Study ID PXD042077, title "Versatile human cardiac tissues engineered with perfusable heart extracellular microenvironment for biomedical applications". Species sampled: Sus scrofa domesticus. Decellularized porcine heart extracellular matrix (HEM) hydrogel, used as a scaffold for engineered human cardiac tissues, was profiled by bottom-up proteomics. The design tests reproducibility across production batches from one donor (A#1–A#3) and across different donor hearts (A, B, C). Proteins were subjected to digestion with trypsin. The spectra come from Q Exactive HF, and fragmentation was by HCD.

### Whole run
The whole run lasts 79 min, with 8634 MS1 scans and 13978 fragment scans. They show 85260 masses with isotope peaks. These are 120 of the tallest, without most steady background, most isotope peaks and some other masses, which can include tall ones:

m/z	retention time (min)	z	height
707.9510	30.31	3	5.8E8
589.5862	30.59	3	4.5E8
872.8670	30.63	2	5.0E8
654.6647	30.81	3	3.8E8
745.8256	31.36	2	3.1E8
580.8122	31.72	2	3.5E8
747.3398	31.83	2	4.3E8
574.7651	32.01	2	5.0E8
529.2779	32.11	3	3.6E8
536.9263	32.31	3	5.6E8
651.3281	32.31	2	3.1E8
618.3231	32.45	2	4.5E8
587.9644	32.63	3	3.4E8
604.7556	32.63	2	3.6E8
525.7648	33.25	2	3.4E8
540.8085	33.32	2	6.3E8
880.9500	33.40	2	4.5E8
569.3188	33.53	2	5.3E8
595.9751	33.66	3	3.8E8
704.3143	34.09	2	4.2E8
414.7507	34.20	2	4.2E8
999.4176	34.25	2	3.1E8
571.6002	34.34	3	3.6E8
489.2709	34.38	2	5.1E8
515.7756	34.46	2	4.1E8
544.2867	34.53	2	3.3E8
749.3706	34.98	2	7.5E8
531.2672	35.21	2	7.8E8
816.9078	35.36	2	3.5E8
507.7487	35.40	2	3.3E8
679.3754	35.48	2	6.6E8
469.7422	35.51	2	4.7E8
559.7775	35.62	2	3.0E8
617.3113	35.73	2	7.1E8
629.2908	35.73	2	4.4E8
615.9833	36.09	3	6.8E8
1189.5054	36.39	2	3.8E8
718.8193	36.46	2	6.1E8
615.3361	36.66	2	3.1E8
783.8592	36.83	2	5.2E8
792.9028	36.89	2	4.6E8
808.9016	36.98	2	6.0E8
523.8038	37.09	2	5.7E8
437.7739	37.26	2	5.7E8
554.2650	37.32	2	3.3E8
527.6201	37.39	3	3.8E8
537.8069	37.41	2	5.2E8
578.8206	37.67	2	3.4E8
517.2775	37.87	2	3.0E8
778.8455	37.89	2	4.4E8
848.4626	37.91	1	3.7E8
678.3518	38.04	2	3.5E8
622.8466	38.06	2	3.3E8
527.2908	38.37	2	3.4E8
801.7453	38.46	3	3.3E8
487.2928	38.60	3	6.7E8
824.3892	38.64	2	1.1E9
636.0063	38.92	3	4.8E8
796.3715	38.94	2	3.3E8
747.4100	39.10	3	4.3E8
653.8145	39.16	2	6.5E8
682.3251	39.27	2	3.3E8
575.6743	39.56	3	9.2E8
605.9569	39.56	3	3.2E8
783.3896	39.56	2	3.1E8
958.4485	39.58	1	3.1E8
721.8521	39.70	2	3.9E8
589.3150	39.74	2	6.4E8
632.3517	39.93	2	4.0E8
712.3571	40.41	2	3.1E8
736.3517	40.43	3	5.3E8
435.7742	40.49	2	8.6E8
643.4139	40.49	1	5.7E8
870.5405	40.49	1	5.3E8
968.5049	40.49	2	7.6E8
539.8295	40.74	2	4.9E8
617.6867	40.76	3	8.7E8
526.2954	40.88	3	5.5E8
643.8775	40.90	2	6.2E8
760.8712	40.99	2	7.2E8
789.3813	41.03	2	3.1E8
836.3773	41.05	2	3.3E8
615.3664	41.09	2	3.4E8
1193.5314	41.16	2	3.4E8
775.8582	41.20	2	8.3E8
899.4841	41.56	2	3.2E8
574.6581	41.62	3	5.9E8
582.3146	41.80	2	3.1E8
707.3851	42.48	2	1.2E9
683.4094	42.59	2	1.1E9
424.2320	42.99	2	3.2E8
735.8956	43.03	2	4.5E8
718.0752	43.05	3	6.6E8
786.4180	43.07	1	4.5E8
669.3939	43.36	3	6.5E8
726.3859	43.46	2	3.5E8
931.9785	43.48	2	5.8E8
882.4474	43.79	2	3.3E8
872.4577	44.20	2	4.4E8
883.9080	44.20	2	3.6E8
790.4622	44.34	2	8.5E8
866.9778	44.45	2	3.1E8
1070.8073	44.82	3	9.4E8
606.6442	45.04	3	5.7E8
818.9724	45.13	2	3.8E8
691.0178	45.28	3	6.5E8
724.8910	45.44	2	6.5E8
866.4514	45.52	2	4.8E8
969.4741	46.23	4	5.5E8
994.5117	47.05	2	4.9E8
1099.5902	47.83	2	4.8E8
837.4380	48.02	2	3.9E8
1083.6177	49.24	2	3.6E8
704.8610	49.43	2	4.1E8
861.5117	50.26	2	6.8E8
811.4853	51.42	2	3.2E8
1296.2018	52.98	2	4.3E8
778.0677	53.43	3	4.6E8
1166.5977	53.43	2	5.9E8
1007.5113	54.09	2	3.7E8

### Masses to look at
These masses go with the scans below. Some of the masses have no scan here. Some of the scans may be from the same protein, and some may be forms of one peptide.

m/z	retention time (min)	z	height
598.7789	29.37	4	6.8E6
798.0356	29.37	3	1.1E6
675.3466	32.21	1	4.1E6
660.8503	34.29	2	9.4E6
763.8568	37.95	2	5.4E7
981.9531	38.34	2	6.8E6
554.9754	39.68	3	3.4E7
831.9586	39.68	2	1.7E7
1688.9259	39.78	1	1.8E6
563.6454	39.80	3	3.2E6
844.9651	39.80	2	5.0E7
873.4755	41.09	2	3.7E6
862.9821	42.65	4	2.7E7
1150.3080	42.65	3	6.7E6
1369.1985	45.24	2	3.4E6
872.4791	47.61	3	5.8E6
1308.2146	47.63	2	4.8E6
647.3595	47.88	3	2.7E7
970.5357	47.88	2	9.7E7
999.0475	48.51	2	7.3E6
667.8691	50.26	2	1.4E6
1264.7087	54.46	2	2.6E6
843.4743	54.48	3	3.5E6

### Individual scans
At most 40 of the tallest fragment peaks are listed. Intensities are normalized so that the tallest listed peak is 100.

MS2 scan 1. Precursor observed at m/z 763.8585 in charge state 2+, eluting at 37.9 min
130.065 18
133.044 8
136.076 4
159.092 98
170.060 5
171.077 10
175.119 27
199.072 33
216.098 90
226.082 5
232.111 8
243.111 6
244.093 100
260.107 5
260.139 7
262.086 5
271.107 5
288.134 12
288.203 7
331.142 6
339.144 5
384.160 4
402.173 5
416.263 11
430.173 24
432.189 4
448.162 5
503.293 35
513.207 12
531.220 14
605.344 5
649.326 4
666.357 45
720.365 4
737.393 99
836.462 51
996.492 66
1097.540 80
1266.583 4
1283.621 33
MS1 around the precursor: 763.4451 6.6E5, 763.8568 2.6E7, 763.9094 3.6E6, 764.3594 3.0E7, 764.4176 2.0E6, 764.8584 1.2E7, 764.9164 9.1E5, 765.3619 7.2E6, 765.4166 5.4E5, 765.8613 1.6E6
Annotated peaks: {"175.119": "y1 +R", "288.203": "y2 +L", "416.263": "y3 +Q", "503.293": "y4 +S", "666.357": "y5 +Y", "737.393": "y6 +A", "836.462": "y7 +V", "996.492": "y8 +C[Carbamidomethyl]", "1097.540": "y9 +T", "1283.621": "y10 +W", "244.093": "b2 +[Carbamidomethyl]-GE", "430.173": "b3 +W", "531.220": "b4 +T", "649.326": "y5-NH3", "720.365": "y6-NH3", "1266.583": "y10-NH3", "226.082": "b2-H2O", "513.207": "b4-H2O", "216.098": "a2", "402.173": "a3", "232.111": "int(C[Carbamidomethyl]V-CO)", "260.107": "int(C[Carbamidomethyl]V)", "260.139": "int(WT-CO)", "262.086": "int(TC[Carbamidomethyl])", "288.134": "int(WT)", "331.142": "int(C[Carbamidomethyl]VA)", "432.189": "int(TC[Carbamidomethyl]VA)", "448.162": "int(WTC[Carbamidomethyl])", "133.044": "C(cam) immonium", "136.076": "Y immonium", "159.092": "W immonium"}
Best hit: [Carbamidomethyl]-GEWTC[Carbamidomethyl]VAYSQLR (0.70); something else (0.30)
Source protein: Fibronectin (FN1, A0A8D1VDG8), if the peptide is right

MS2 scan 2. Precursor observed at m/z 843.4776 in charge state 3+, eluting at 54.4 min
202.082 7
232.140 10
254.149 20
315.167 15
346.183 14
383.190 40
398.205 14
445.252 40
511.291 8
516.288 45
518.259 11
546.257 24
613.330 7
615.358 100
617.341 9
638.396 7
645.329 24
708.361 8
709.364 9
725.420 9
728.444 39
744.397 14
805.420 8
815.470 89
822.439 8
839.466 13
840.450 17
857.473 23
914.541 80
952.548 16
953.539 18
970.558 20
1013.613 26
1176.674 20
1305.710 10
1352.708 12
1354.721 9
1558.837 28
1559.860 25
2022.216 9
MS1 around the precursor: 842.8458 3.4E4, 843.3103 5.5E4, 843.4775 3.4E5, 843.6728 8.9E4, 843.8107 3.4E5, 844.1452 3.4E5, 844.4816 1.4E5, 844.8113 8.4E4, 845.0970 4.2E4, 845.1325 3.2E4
Annotated peaks: {"232.140": "y2 +GR", "346.183": "y3 +N", "445.252": "y4 +V", "516.288": "y5 +A", "615.358": "y6 +V", "728.444": "y7 +I", "815.470": "y8 +S", "914.541": "y9 +V", "1013.613": "y10 +V", "1176.674": "y11 +Y", "1305.710": "y12 +E", "202.082": "b2 +NS", "315.167": "b3 +I", "744.397": "b7", "857.473": "b8 +L", "970.558": "b9 +I", "398.205": "b4-H2O", "511.291": "b5-H2O", "839.466": "b8-H2O", "840.450": "b8-NH3", "952.548": "b9-H2O", "953.539": "b9-NH3", "254.149": "int(PGV)", "383.190": "int(PGVE)", "546.257": "int(PGVEY)", "645.329": "int(PGVEYV)"}
Best hit: NSITLTNLIPGVEYVVSIVAVNGR (0.99)
Source protein: Fibronectin (FN1, A0A8D1VDG8)

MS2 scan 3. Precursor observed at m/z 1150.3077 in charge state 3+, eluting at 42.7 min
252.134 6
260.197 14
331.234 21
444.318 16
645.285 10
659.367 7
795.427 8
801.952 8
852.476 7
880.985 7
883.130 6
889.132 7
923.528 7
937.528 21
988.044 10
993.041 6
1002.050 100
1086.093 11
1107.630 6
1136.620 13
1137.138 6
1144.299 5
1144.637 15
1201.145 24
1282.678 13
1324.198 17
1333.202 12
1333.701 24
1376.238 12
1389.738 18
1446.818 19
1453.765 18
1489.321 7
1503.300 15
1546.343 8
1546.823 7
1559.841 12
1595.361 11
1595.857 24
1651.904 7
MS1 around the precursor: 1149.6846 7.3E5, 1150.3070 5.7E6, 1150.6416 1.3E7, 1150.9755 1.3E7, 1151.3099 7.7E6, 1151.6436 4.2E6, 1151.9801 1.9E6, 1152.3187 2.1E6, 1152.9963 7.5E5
Annotated peaks: {"260.197": "y2 +LK", "331.234": "y3 +A", "444.318": "y4 +I", "1446.818": "y13", "659.367": "b12²⁺", "801.952": "b15²⁺ +ATI", "852.476": "b16²⁺ +T", "880.985": "b17²⁺ +G", "937.528": "b18²⁺ +L", "1002.050": "b19²⁺ +E", "1086.093": "b21²⁺ +PA", "1136.620": "b22²⁺ +T", "1201.145": "b23²⁺ +E", "1282.678": "b24²⁺ +Y", "1333.202": "b25²⁺ +T", "1389.738": "b26²⁺ +I", "1453.765": "b27²⁺ +Q", "1503.300": "b28²⁺ +V", "1559.841": "b29²⁺ +I", "1595.361": "b30²⁺ +A", "1651.904": "b31²⁺ +L", "993.041": "b19-H2O²⁺", "1324.198": "b25-H2O²⁺", "1144.299": "precursor-H2O³⁺", "1144.637": "precursor-NH3³⁺", "1333.701": "b25²⁺ iso1", "1595.857": "b30²⁺ iso1"}
Best hit: EVVPRPRPGVTEATITGLEPATEYTIQVIALK (0.99)
Source protein: Fibronectin (FN1, A0A8D1VDG8)

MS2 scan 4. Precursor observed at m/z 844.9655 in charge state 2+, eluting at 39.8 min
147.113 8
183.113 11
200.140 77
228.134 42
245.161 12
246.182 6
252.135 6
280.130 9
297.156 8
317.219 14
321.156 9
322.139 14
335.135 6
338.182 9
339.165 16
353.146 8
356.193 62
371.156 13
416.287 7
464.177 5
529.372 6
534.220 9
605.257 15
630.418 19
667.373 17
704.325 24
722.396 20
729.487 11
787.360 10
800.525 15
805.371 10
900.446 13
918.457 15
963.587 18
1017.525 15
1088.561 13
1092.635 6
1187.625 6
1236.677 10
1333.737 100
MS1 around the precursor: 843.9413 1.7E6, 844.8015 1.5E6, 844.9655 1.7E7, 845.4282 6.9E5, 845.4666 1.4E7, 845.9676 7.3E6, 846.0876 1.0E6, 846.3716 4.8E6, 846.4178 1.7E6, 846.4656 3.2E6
Annotated peaks: {"147.113": "y1 +K", "246.182": "y2 +V", "317.219": "y3 +A", "416.287": "y4 +V", "529.372": "y5 +L", "630.418": "y6 +T", "729.487": "y7 +V", "800.525": "y8 +A", "963.587": "y9 +Y", "1092.635": "y10 +E", "1236.677": "y12 +GS", "1333.737": "y13 +P", "667.373": "y13²⁺", "228.134": "b2 +NL", "356.193": "b3 +Q", "722.396": "y14-H2O²⁺", "338.182": "b3-H2O", "339.165": "b3-NH3", "200.140": "a2", "371.156": "int(PGSE)", "534.220": "int(PGSEY)", "605.257": "int(PGSEYA)"}
Best hit: NLQPGSEYAVTLVAVK (0.99)
Source protein: Fibronectin (FN1, A0A8D1VDG8)

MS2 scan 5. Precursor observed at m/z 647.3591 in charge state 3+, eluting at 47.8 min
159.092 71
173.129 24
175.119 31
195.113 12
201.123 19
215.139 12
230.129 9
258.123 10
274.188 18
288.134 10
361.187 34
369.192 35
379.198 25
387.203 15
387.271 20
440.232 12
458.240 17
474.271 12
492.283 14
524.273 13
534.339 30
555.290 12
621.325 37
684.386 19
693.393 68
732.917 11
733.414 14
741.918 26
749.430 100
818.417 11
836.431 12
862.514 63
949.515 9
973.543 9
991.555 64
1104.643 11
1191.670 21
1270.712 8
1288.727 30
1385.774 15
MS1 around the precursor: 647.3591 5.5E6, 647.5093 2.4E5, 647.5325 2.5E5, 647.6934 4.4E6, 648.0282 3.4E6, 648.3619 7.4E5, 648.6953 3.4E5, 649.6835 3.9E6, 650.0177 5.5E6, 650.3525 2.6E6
Annotated peaks: {"175.119": "y1 +R", "274.188": "y2 +V", "387.271": "y3 +L", "534.339": "y4 +F", "749.430": "y6 +TN", "862.514": "y7 +L", "991.555": "y8 +E", "1104.643": "y9 +I", "1191.670": "y10 +S", "1288.727": "y11 +P", "1385.774": "y12 +P", "693.393": "y12²⁺", "741.918": "y13²⁺ +P", "201.123": "b2 +VT", "387.203": "b3 +W", "458.240": "b4 +A", "555.290": "b5 +P", "836.431": "b8 +PPS", "949.515": "b9 +I", "973.543": "y8-H2O", "1270.712": "y11-H2O", "684.386": "y12-H2O²⁺", "732.917": "y13-H2O²⁺", "369.192": "b3-H2O", "440.232": "b4-H2O", "818.417": "b8-H2O", "173.129": "a2", "195.113": "int(PP)", "215.139": "int(LT)", "230.129": "int(WA-CO)", "258.123": "int(WA)", "288.134": "int(TW)", "379.198": "int(PPPS)", "474.271": "int(NFLV)", "492.283": "int(PPPSI)", "524.273": "int(PPSIE)", "621.325": "int(PPPSIE)", "159.092": "W immonium", "733.414": "y13-H2O²⁺ iso1"}
Best hit: VTWAPPPSIELTNFLVR (0.99)
Source protein: Fibronectin (FN1, A0A8D1VDG8)

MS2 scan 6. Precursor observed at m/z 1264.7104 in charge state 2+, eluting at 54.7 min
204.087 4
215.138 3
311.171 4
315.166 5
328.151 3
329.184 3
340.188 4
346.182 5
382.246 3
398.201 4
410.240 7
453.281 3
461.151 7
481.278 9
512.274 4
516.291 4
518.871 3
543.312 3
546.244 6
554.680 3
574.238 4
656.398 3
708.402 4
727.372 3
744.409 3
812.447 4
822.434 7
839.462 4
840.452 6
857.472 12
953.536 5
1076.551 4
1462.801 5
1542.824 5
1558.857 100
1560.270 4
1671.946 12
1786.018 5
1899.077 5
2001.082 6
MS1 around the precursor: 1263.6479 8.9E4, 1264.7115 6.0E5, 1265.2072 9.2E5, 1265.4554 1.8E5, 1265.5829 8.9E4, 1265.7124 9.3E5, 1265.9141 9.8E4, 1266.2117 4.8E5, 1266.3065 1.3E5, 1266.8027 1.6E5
Same neutral mass as scan 2, at another charge and at about the same time. Recurring here: scan 2's b3, b8, y3 and y5.
Annotated peaks: {"346.182": "y3 +NGR", "516.291": "y5 +AV", "1558.857": "y15", "1671.946": "y16 +I", "1899.077": "y18 +NL", "315.166": "b3 +NSI", "857.472": "b8", "398.201": "b4-H2O", "512.274": "b5-NH3", "727.372": "b7-NH3", "839.462": "b8-H2O", "840.452": "b8-NH3", "953.536": "b9-NH3", "215.138": "int(IT)", "311.171": "int(LTN-H2O)", "329.184": "int(LTN)"}
Best hit: NSITLTNLIPGVEYVVSIVAVNGR (0.90)
Source protein: Fibronectin (FN1, A0A8D1VDG8)

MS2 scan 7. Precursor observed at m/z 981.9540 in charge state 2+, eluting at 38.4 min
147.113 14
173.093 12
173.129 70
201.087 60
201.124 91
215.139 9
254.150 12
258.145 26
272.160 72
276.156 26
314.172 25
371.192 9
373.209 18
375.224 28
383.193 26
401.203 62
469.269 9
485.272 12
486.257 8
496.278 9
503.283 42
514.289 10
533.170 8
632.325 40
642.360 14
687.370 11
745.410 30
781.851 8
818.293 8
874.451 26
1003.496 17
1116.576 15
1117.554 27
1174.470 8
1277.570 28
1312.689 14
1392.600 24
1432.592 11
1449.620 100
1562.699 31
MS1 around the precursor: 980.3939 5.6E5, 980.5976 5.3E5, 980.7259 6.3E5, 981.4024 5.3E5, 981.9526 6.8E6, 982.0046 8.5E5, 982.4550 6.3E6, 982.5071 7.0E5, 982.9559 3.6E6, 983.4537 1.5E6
Annotated peaks: {"147.113": "y1 +K", "276.156": "y2 +E", "375.224": "y3 +V", "503.283": "y4 +Q", "632.325": "y5 +E", "745.410": "y6 +L", "874.451": "y7 +E", "1003.496": "y8 +E", "1277.570": "y10 +C[Carbamidomethyl]N", "1392.600": "y11 +D", "1449.620": "y12 +G", "1562.699": "y13 +L", "781.851": "y13²⁺", "201.124": "b2 +SL", "272.160": "b3 +A", "401.203": "b4 +E", "514.289": "b5 +L", "258.145": "y2-H2O", "485.272": "y4-H2O", "486.257": "y4-NH3", "1432.592": "y12-NH3", "254.150": "b3-H2O", "383.193": "b4-H2O", "496.278": "b5-H2O", "173.129": "a2", "373.209": "a4", "173.093": "int(AE-CO)", "201.087": "int(AE)", "314.172": "int(LAE)", "371.192": "int(LEQ)", "533.170": "int(C[Carbamidomethyl]NEE)"}
Best hit: SLAELGDC[Carbamidomethyl]NEELEQVEK (0.99)
Source protein: Spondin-1 (SPON1, A0A8D1S5F0)

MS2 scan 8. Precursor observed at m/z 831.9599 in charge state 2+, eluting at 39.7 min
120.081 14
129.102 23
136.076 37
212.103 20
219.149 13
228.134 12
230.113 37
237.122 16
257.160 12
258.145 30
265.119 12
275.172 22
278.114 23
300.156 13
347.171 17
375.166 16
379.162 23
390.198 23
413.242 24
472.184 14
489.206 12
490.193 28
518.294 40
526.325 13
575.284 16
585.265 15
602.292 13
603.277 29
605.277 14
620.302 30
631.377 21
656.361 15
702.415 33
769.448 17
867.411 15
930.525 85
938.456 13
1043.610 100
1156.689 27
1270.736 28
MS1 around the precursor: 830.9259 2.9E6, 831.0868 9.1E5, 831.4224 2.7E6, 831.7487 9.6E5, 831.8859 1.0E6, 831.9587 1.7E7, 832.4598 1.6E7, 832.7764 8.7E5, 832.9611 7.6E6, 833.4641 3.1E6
Annotated peaks: {"275.172": "y2 +QK", "390.198": "y3 +D", "518.294": "y4 +K", "631.377": "y5 +L", "702.415": "y6 +A", "930.525": "y8 +VE", "1043.610": "y9 +I", "1156.689": "y10 +I", "1270.736": "y11 +N", "230.113": "b3 +GAT", "620.302": "b6 +YNI", "129.102": "y1-H2O", "257.160": "y2-H2O", "258.145": "y2-NH3", "212.103": "b3-H2O", "375.166": "b4-H2O", "489.206": "b5-H2O", "490.193": "b5-NH3", "602.292": "b6-H2O", "603.277": "b6-NH3", "228.134": "int(NI)", "237.122": "int(TY-CO)", "265.119": "int(TY)", "278.114": "int(YN)", "300.156": "int(VEA)", "379.162": "int(TYN)", "413.242": "int(IVEA)", "136.076": "Y immonium"}
Best hit: GATYNIIVEALKDQK (0.99)
Source protein: Fibronectin (FN1, A0A8D1VDG8)

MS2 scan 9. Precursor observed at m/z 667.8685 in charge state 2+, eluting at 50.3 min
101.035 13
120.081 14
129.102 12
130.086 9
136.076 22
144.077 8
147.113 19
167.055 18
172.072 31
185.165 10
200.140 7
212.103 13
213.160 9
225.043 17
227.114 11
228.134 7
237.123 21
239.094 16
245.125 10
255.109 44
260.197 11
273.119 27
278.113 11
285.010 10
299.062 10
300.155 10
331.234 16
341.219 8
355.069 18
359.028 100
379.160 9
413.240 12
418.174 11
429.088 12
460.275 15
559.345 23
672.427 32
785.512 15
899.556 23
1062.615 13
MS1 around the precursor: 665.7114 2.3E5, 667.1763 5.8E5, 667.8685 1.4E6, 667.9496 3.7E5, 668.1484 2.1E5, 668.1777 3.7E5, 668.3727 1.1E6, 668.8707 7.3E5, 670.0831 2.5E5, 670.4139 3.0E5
Annotated peaks: {"147.113": "y1 +K", "260.197": "y2 +L", "331.234": "y3 +A", "460.275": "y4 +E", "559.345": "y5 +V", "672.427": "y6 +I", "785.512": "y7 +I", "899.556": "y8 +N", "1062.615": "y9 +Y", "101.035": "b1 +[Carbamyl]-G", "172.072": "b2 +A", "273.119": "b3 +T", "129.102": "y1-H2O", "130.086": "y1-NH3", "255.109": "b3-H2O", "418.174": "b4-H2O", "144.077": "a2", "245.125": "a3", "185.165": "int(IV-CO)", "200.140": "int(NI-CO)", "213.160": "int(IV)", "228.134": "int(NI)", "278.113": "int(YN)", "300.155": "int(VEA)", "341.219": "int(NII)", "379.160": "int(TYN)", "413.240": "int(IVEA)", "136.076": "Y immonium"}
Best hit: [Carbamyl]-GATYNIIVEALK (0.85); something else (0.15)
Source protein: Fibronectin (FN1, A0A8D1VDG8)

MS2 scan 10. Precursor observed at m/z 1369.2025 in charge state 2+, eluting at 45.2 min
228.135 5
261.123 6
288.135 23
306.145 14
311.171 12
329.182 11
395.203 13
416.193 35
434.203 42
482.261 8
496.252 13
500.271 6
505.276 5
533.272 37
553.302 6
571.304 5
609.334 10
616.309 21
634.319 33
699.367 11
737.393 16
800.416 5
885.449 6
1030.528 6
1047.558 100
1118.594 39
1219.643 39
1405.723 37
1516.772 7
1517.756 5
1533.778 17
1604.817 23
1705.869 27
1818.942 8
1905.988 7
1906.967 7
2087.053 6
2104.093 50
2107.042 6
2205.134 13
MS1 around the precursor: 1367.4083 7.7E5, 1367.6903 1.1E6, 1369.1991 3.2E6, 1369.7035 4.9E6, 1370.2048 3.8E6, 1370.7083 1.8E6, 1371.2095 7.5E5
Annotated peaks: {"395.203": "y3 +GYR", "496.252": "y4 +T", "609.334": "y5 +L", "737.393": "y6 +Q", "1047.558": "y9 +PNV", "1118.594": "y10 +A", "1219.643": "y11 +T", "1405.723": "y12 +W", "1533.778": "y13 +Q", "1604.817": "y14 +A", "1705.869": "y15 +T", "1818.942": "y16 +L", "1905.988": "y17 +S", "2104.093": "y19 +PT", "2205.134": "y20 +T", "306.145": "b2 +[Carbamidomethyl]-FT", "434.203": "b3 +Q", "533.272": "b4 +V", "634.319": "b5 +T", "1030.528": "y9-NH3", "2087.053": "y19-NH3", "288.135": "b2-H2O", "416.193": "b3-H2O", "616.309": "b5-H2O", "505.276": "a4", "228.135": "int(QV)", "311.171": "int(PNV)", "329.182": "int(TQV)", "500.271": "int(PTSLT)", "571.304": "int(PTSLTA)"}
Best hit: [Carbamidomethyl]-FTQVTPTSLTAQWTAPNVQLTGYR (0.75); something else (0.25)
Source protein: Fibronectin (FN1, A0A8D1VDG8), if the peptide is right

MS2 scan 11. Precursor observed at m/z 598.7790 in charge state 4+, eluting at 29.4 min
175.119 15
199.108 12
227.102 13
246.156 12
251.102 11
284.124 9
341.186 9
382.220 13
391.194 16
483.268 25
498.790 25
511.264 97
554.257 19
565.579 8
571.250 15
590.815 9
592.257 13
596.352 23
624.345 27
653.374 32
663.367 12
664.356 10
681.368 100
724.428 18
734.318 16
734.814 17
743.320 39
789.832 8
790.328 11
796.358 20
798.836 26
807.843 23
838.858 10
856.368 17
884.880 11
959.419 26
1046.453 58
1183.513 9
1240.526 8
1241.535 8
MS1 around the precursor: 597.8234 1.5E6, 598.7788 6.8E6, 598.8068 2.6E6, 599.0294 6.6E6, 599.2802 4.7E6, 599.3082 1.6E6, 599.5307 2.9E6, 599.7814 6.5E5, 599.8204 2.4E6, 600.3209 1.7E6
Annotated peaks: {"175.119": "y1 +R", "391.194": "y3 +SQ[Deamidated]", "554.257": "y4 +Y", "796.358": "y6 +NQ", "959.419": "y7 +Y", "1046.453": "y8 +S", "1183.513": "y9 +H", "592.257": "y9²⁺", "1240.526": "y10 +G", "743.320": "y13²⁺ +GST", "807.843": "y14²⁺ +E", "856.368": "y15²⁺ +P", "571.250": "y15³⁺", "884.880": "y16²⁺ +G", "382.220": "b4", "511.264": "b5 +E", "624.345": "b6 +L", "681.368": "b7 +G", "341.186": "b7²⁺", "734.318": "y13-H2O²⁺", "734.814": "y13-NH3²⁺", "798.836": "y14-H2O²⁺", "483.268": "a5", "596.352": "a6", "653.374": "a7", "199.108": "int(PE-CO)", "227.102": "int(PE)", "251.102": "int(SY)", "284.124": "int(GPE)", "1241.535": "y10 iso1"}
Best hit: RPGAELGPEGSTGHSYNQYSQ[Deamidated]R (0.98)
Source protein: Fibronectin (FN1, A0A8D1VDG8)

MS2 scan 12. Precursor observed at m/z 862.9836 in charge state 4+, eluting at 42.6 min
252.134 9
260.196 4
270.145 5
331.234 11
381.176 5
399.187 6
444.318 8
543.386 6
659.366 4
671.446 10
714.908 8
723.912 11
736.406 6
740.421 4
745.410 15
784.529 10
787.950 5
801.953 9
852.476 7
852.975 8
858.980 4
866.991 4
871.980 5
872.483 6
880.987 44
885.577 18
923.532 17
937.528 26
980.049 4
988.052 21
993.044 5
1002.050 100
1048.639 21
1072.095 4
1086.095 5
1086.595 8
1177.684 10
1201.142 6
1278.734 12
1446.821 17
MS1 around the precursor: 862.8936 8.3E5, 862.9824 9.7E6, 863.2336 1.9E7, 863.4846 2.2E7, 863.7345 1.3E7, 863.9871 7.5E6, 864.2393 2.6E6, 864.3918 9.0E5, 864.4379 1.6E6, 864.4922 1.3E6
The same neutral mass as scan 3, at another charge and at about the same time. Recurring here: that scan's b18²⁺, b19²⁺, b21²⁺, b23²⁺, y2, y3, y4 and y13.
Annotated peaks: {"260.196": "y2 +LK", "331.234": "y3 +A", "444.318": "y4 +I", "543.386": "y5 +V", "671.446": "y6 +Q", "784.529": "y7 +I", "885.577": "y8 +T", "1048.639": "y9 +Y", "1177.684": "y10 +E", "1278.734": "y11 +T", "1446.821": "y13 +PA", "723.912": "y13²⁺", "659.366": "b12²⁺", "745.410": "b14²⁺ +AT", "801.953": "b15²⁺ +I", "852.476": "b16²⁺ +T", "880.987": "b17²⁺ +G", "937.528": "b18²⁺ +L", "1002.050": "b19²⁺ +E", "1086.095": "b21²⁺ +PA", "1201.142": "b23²⁺ +TE", "714.908": "y13-H2O²⁺", "736.406": "b14-H2O²⁺", "871.980": "b17-H2O²⁺", "993.044": "b19-H2O²⁺", "252.134": "int(PAT-H2O)", "270.145": "int(PAT)", "399.187": "int(EPAT)", "852.975": "b16²⁺ iso1", "872.483": "b17-H2O²⁺ iso1", "1086.595": "b21²⁺ iso1"}
Best hit: EVVPRPRPGVTEATITGLEPATEYTIQVIALK (0.99)
Source protein: Fibronectin (FN1, A0A8D1VDG8)

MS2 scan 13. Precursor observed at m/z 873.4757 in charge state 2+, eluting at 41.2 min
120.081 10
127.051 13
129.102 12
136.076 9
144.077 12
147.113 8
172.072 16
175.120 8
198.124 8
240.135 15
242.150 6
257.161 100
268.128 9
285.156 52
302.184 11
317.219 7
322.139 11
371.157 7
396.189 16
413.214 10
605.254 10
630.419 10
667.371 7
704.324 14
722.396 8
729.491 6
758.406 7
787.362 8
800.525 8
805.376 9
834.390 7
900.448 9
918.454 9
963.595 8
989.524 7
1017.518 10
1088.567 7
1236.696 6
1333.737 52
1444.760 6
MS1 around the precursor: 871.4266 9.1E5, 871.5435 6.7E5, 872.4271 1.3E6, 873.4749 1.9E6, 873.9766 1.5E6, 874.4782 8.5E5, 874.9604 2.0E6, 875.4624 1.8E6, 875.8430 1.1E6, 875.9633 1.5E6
Relative to scan 4, this peptide measures about 57.02 Da heavier. The peaks in common include that scan's y3, y6, y7, y8, y9, y12, y13 and y13²⁺. Moved by the same mass: scan 4's b2 to 285.156, b3 to 413.214.
Annotated peaks: {"147.113": "y1 +K", "317.219": "y3 +AV", "630.419": "y6 +TLV", "729.491": "y7 +V", "800.525": "y8 +A", "963.595": "y9 +Y", "1236.696": "y12 +GSE", "1333.737": "y13 +P", "667.371": "y13²⁺", "172.072": "b1 +[Carbamidomethyl]-N", "285.156": "b2 +L", "413.214": "b3 +Q", "129.102": "y1-H2O", "1444.760": "y14-NH3", "722.396": "y14-H2O²⁺", "268.128": "b2-NH3", "396.189": "b3-NH3", "144.077": "a1", "257.161": "a2", "242.150": "int(LQ)", "371.157": "int(PGSE)", "605.254": "int(PGSEYA)", "136.076": "Y immonium"}
Best hit: [Carbamidomethyl]-NLQPGSEYAVTLVAVK (0.80); something else (0.20)
Source protein: Fibronectin (FN1, A0A8D1VDG8), if the peptide is right

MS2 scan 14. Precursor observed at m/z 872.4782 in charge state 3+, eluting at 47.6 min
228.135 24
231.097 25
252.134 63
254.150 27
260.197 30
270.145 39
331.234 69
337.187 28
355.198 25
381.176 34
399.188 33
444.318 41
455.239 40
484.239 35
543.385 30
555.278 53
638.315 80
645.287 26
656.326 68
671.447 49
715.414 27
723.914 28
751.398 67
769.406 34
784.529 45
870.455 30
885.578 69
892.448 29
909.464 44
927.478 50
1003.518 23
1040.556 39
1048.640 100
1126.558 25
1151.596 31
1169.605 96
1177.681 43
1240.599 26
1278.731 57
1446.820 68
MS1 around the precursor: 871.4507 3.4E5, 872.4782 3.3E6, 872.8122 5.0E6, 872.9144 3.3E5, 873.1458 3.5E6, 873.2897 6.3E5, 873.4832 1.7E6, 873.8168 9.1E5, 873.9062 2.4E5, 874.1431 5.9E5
Relative to scan 3, this peptide measures about 833.49 Da lighter. The peaks in common include that scan's y2, y3, y4 and y13.
Annotated peaks: {"260.197": "y2 +LK", "331.234": "y3 +A", "444.318": "y4 +I", "543.385": "y5 +V", "671.447": "y6 +Q", "784.529": "y7 +I", "885.578": "y8 +T", "1048.640": "y9 +Y", "1177.681": "y10 +E", "1278.731": "y11 +T", "1446.820": "y13 +PA", "723.914": "y13²⁺", "254.150": "b3 +PGV", "355.198": "b4 +T", "484.239": "b5 +E", "555.278": "b6 +A", "656.326": "b7 +T", "769.406": "b8 +I", "870.455": "b9 +T", "927.478": "b10 +G", "1040.556": "b11 +L", "1169.605": "b12 +E", "337.187": "b4-H2O", "638.315": "b7-H2O", "751.398": "b8-H2O", "909.464": "b10-H2O", "1151.596": "b12-H2O", "228.135": "int(QV)", "231.097": "int(TE)", "252.134": "int(PAT-H2O)", "270.145": "int(PAT)", "399.188": "int(EPAT)"}
Best hit: PGVTEATITGLEPATEYTIQVIALK (0.99)
Source protein: Fibronectin (FN1, A0A8D1VDG8)

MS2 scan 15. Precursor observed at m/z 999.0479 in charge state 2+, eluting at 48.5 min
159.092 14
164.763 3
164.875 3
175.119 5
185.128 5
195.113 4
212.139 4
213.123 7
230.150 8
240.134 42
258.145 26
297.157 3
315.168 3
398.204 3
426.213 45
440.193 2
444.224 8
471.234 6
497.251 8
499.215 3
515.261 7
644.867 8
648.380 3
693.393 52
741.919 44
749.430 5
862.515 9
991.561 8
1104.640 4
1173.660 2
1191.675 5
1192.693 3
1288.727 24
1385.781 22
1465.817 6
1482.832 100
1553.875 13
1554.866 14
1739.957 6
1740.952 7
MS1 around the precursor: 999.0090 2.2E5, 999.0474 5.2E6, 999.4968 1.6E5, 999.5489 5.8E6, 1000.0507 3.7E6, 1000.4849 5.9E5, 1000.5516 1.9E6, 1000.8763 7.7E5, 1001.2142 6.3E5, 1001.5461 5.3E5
Against scan 5, this peptide measures about 57.03 Da heavier. Shared peaks include scan 5's y7, y8, y9, y10, y11, y12, y12²⁺ and y13²⁺. Shifted by that mass: scan 5's b2 to 258.145, b3 to 444.224, b4 to 515.261.
Annotated peaks: {"175.119": "y1 +R", "648.380": "y5", "749.430": "y6 +T", "862.515": "y7 +L", "991.561": "y8 +E", "1104.640": "y9 +I", "1191.675": "y10 +S", "1288.727": "y11 +P", "644.867": "y11²⁺", "1385.781": "y12 +P", "693.393": "y12²⁺", "1482.832": "y13 +P", "741.919": "y13²⁺", "1553.875": "y14 +A", "1739.957": "y15 +W", "258.145": "b2 +[Carbamidomethyl]-VT", "444.224": "b3 +W", "515.261": "b4 +A", "1173.660": "y10-H2O", "1465.817": "y13-NH3", "240.134": "b2-H2O", "426.213": "b3-H2O", "497.251": "b4-H2O", "230.150": "a2", "195.113": "int(PP)", "159.092": "W immonium", "1554.866": "y14 iso1", "1740.952": "y15 iso1"}
Best hit: [Carbamidomethyl]-VTWAPPPSIELTNFLVR (0.60); something else (0.40)
Source protein: Fibronectin (FN1, A0A8D1VDG8), if the peptide is right

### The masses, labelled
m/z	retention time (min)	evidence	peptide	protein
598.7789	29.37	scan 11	RPGAELGPEGSTGHSYNQYSQ[Deamidated]R	FN1
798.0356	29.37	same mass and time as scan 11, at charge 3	RPGAELGPEGSTGHSYNQYSQ[Deamidated]R	FN1
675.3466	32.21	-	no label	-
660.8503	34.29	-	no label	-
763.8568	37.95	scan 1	[Carbamidomethyl]-GEWTC[Carbamidomethyl]VAYSQLR (uncertain)	FN1, if the peptide is right
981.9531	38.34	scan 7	SLAELGDC[Carbamidomethyl]NEELEQVEK	SPON1
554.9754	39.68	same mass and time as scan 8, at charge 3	GATYNIIVEALKDQK	FN1
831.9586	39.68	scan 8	GATYNIIVEALKDQK	FN1
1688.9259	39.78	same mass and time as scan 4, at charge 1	NLQPGSEYAVTLVAVK	FN1
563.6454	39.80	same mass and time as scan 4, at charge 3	NLQPGSEYAVTLVAVK	FN1
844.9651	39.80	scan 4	NLQPGSEYAVTLVAVK	FN1
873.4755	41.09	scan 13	[Carbamidomethyl]-NLQPGSEYAVTLVAVK (uncertain)	FN1, if the peptide is right
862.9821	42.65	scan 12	EVVPRPRPGVTEATITGLEPATEYTIQVIALK	FN1
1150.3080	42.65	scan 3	EVVPRPRPGVTEATITGLEPATEYTIQVIALK	FN1
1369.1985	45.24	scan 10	[Carbamidomethyl]-FTQVTPTSLTAQWTAPNVQLTGYR (uncertain)	FN1, if the peptide is right
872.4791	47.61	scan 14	PGVTEATITGLEPATEYTIQVIALK	FN1
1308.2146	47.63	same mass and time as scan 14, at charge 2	PGVTEATITGLEPATEYTIQVIALK	FN1
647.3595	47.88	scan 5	VTWAPPPSIELTNFLVR	FN1
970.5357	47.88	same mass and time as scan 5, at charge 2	VTWAPPPSIELTNFLVR	FN1
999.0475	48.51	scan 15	[Carbamidomethyl]-VTWAPPPSIELTNFLVR (uncertain)	FN1, if the peptide is right
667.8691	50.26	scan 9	[Carbamyl]-GATYNIIVEALK	FN1
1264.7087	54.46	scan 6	NSITLTNLIPGVEYVVSIVAVNGR	FN1
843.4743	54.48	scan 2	NSITLTNLIPGVEYVVSIVAVNGR	FN1

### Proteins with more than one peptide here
- Scans 2, 3, 4, 5, 6, 8, 9, 11, 12 and 14: 8 peptides of Fibronectin (FN1, A0A8D1VDG8). These scans cover residues 1056-1071, 1377-1393, 1503-1526, 2038-2069, 2257-2271 and 2427-2448 of its 2478 residues. Scans 1, 10, 13 and 15 may belong here too.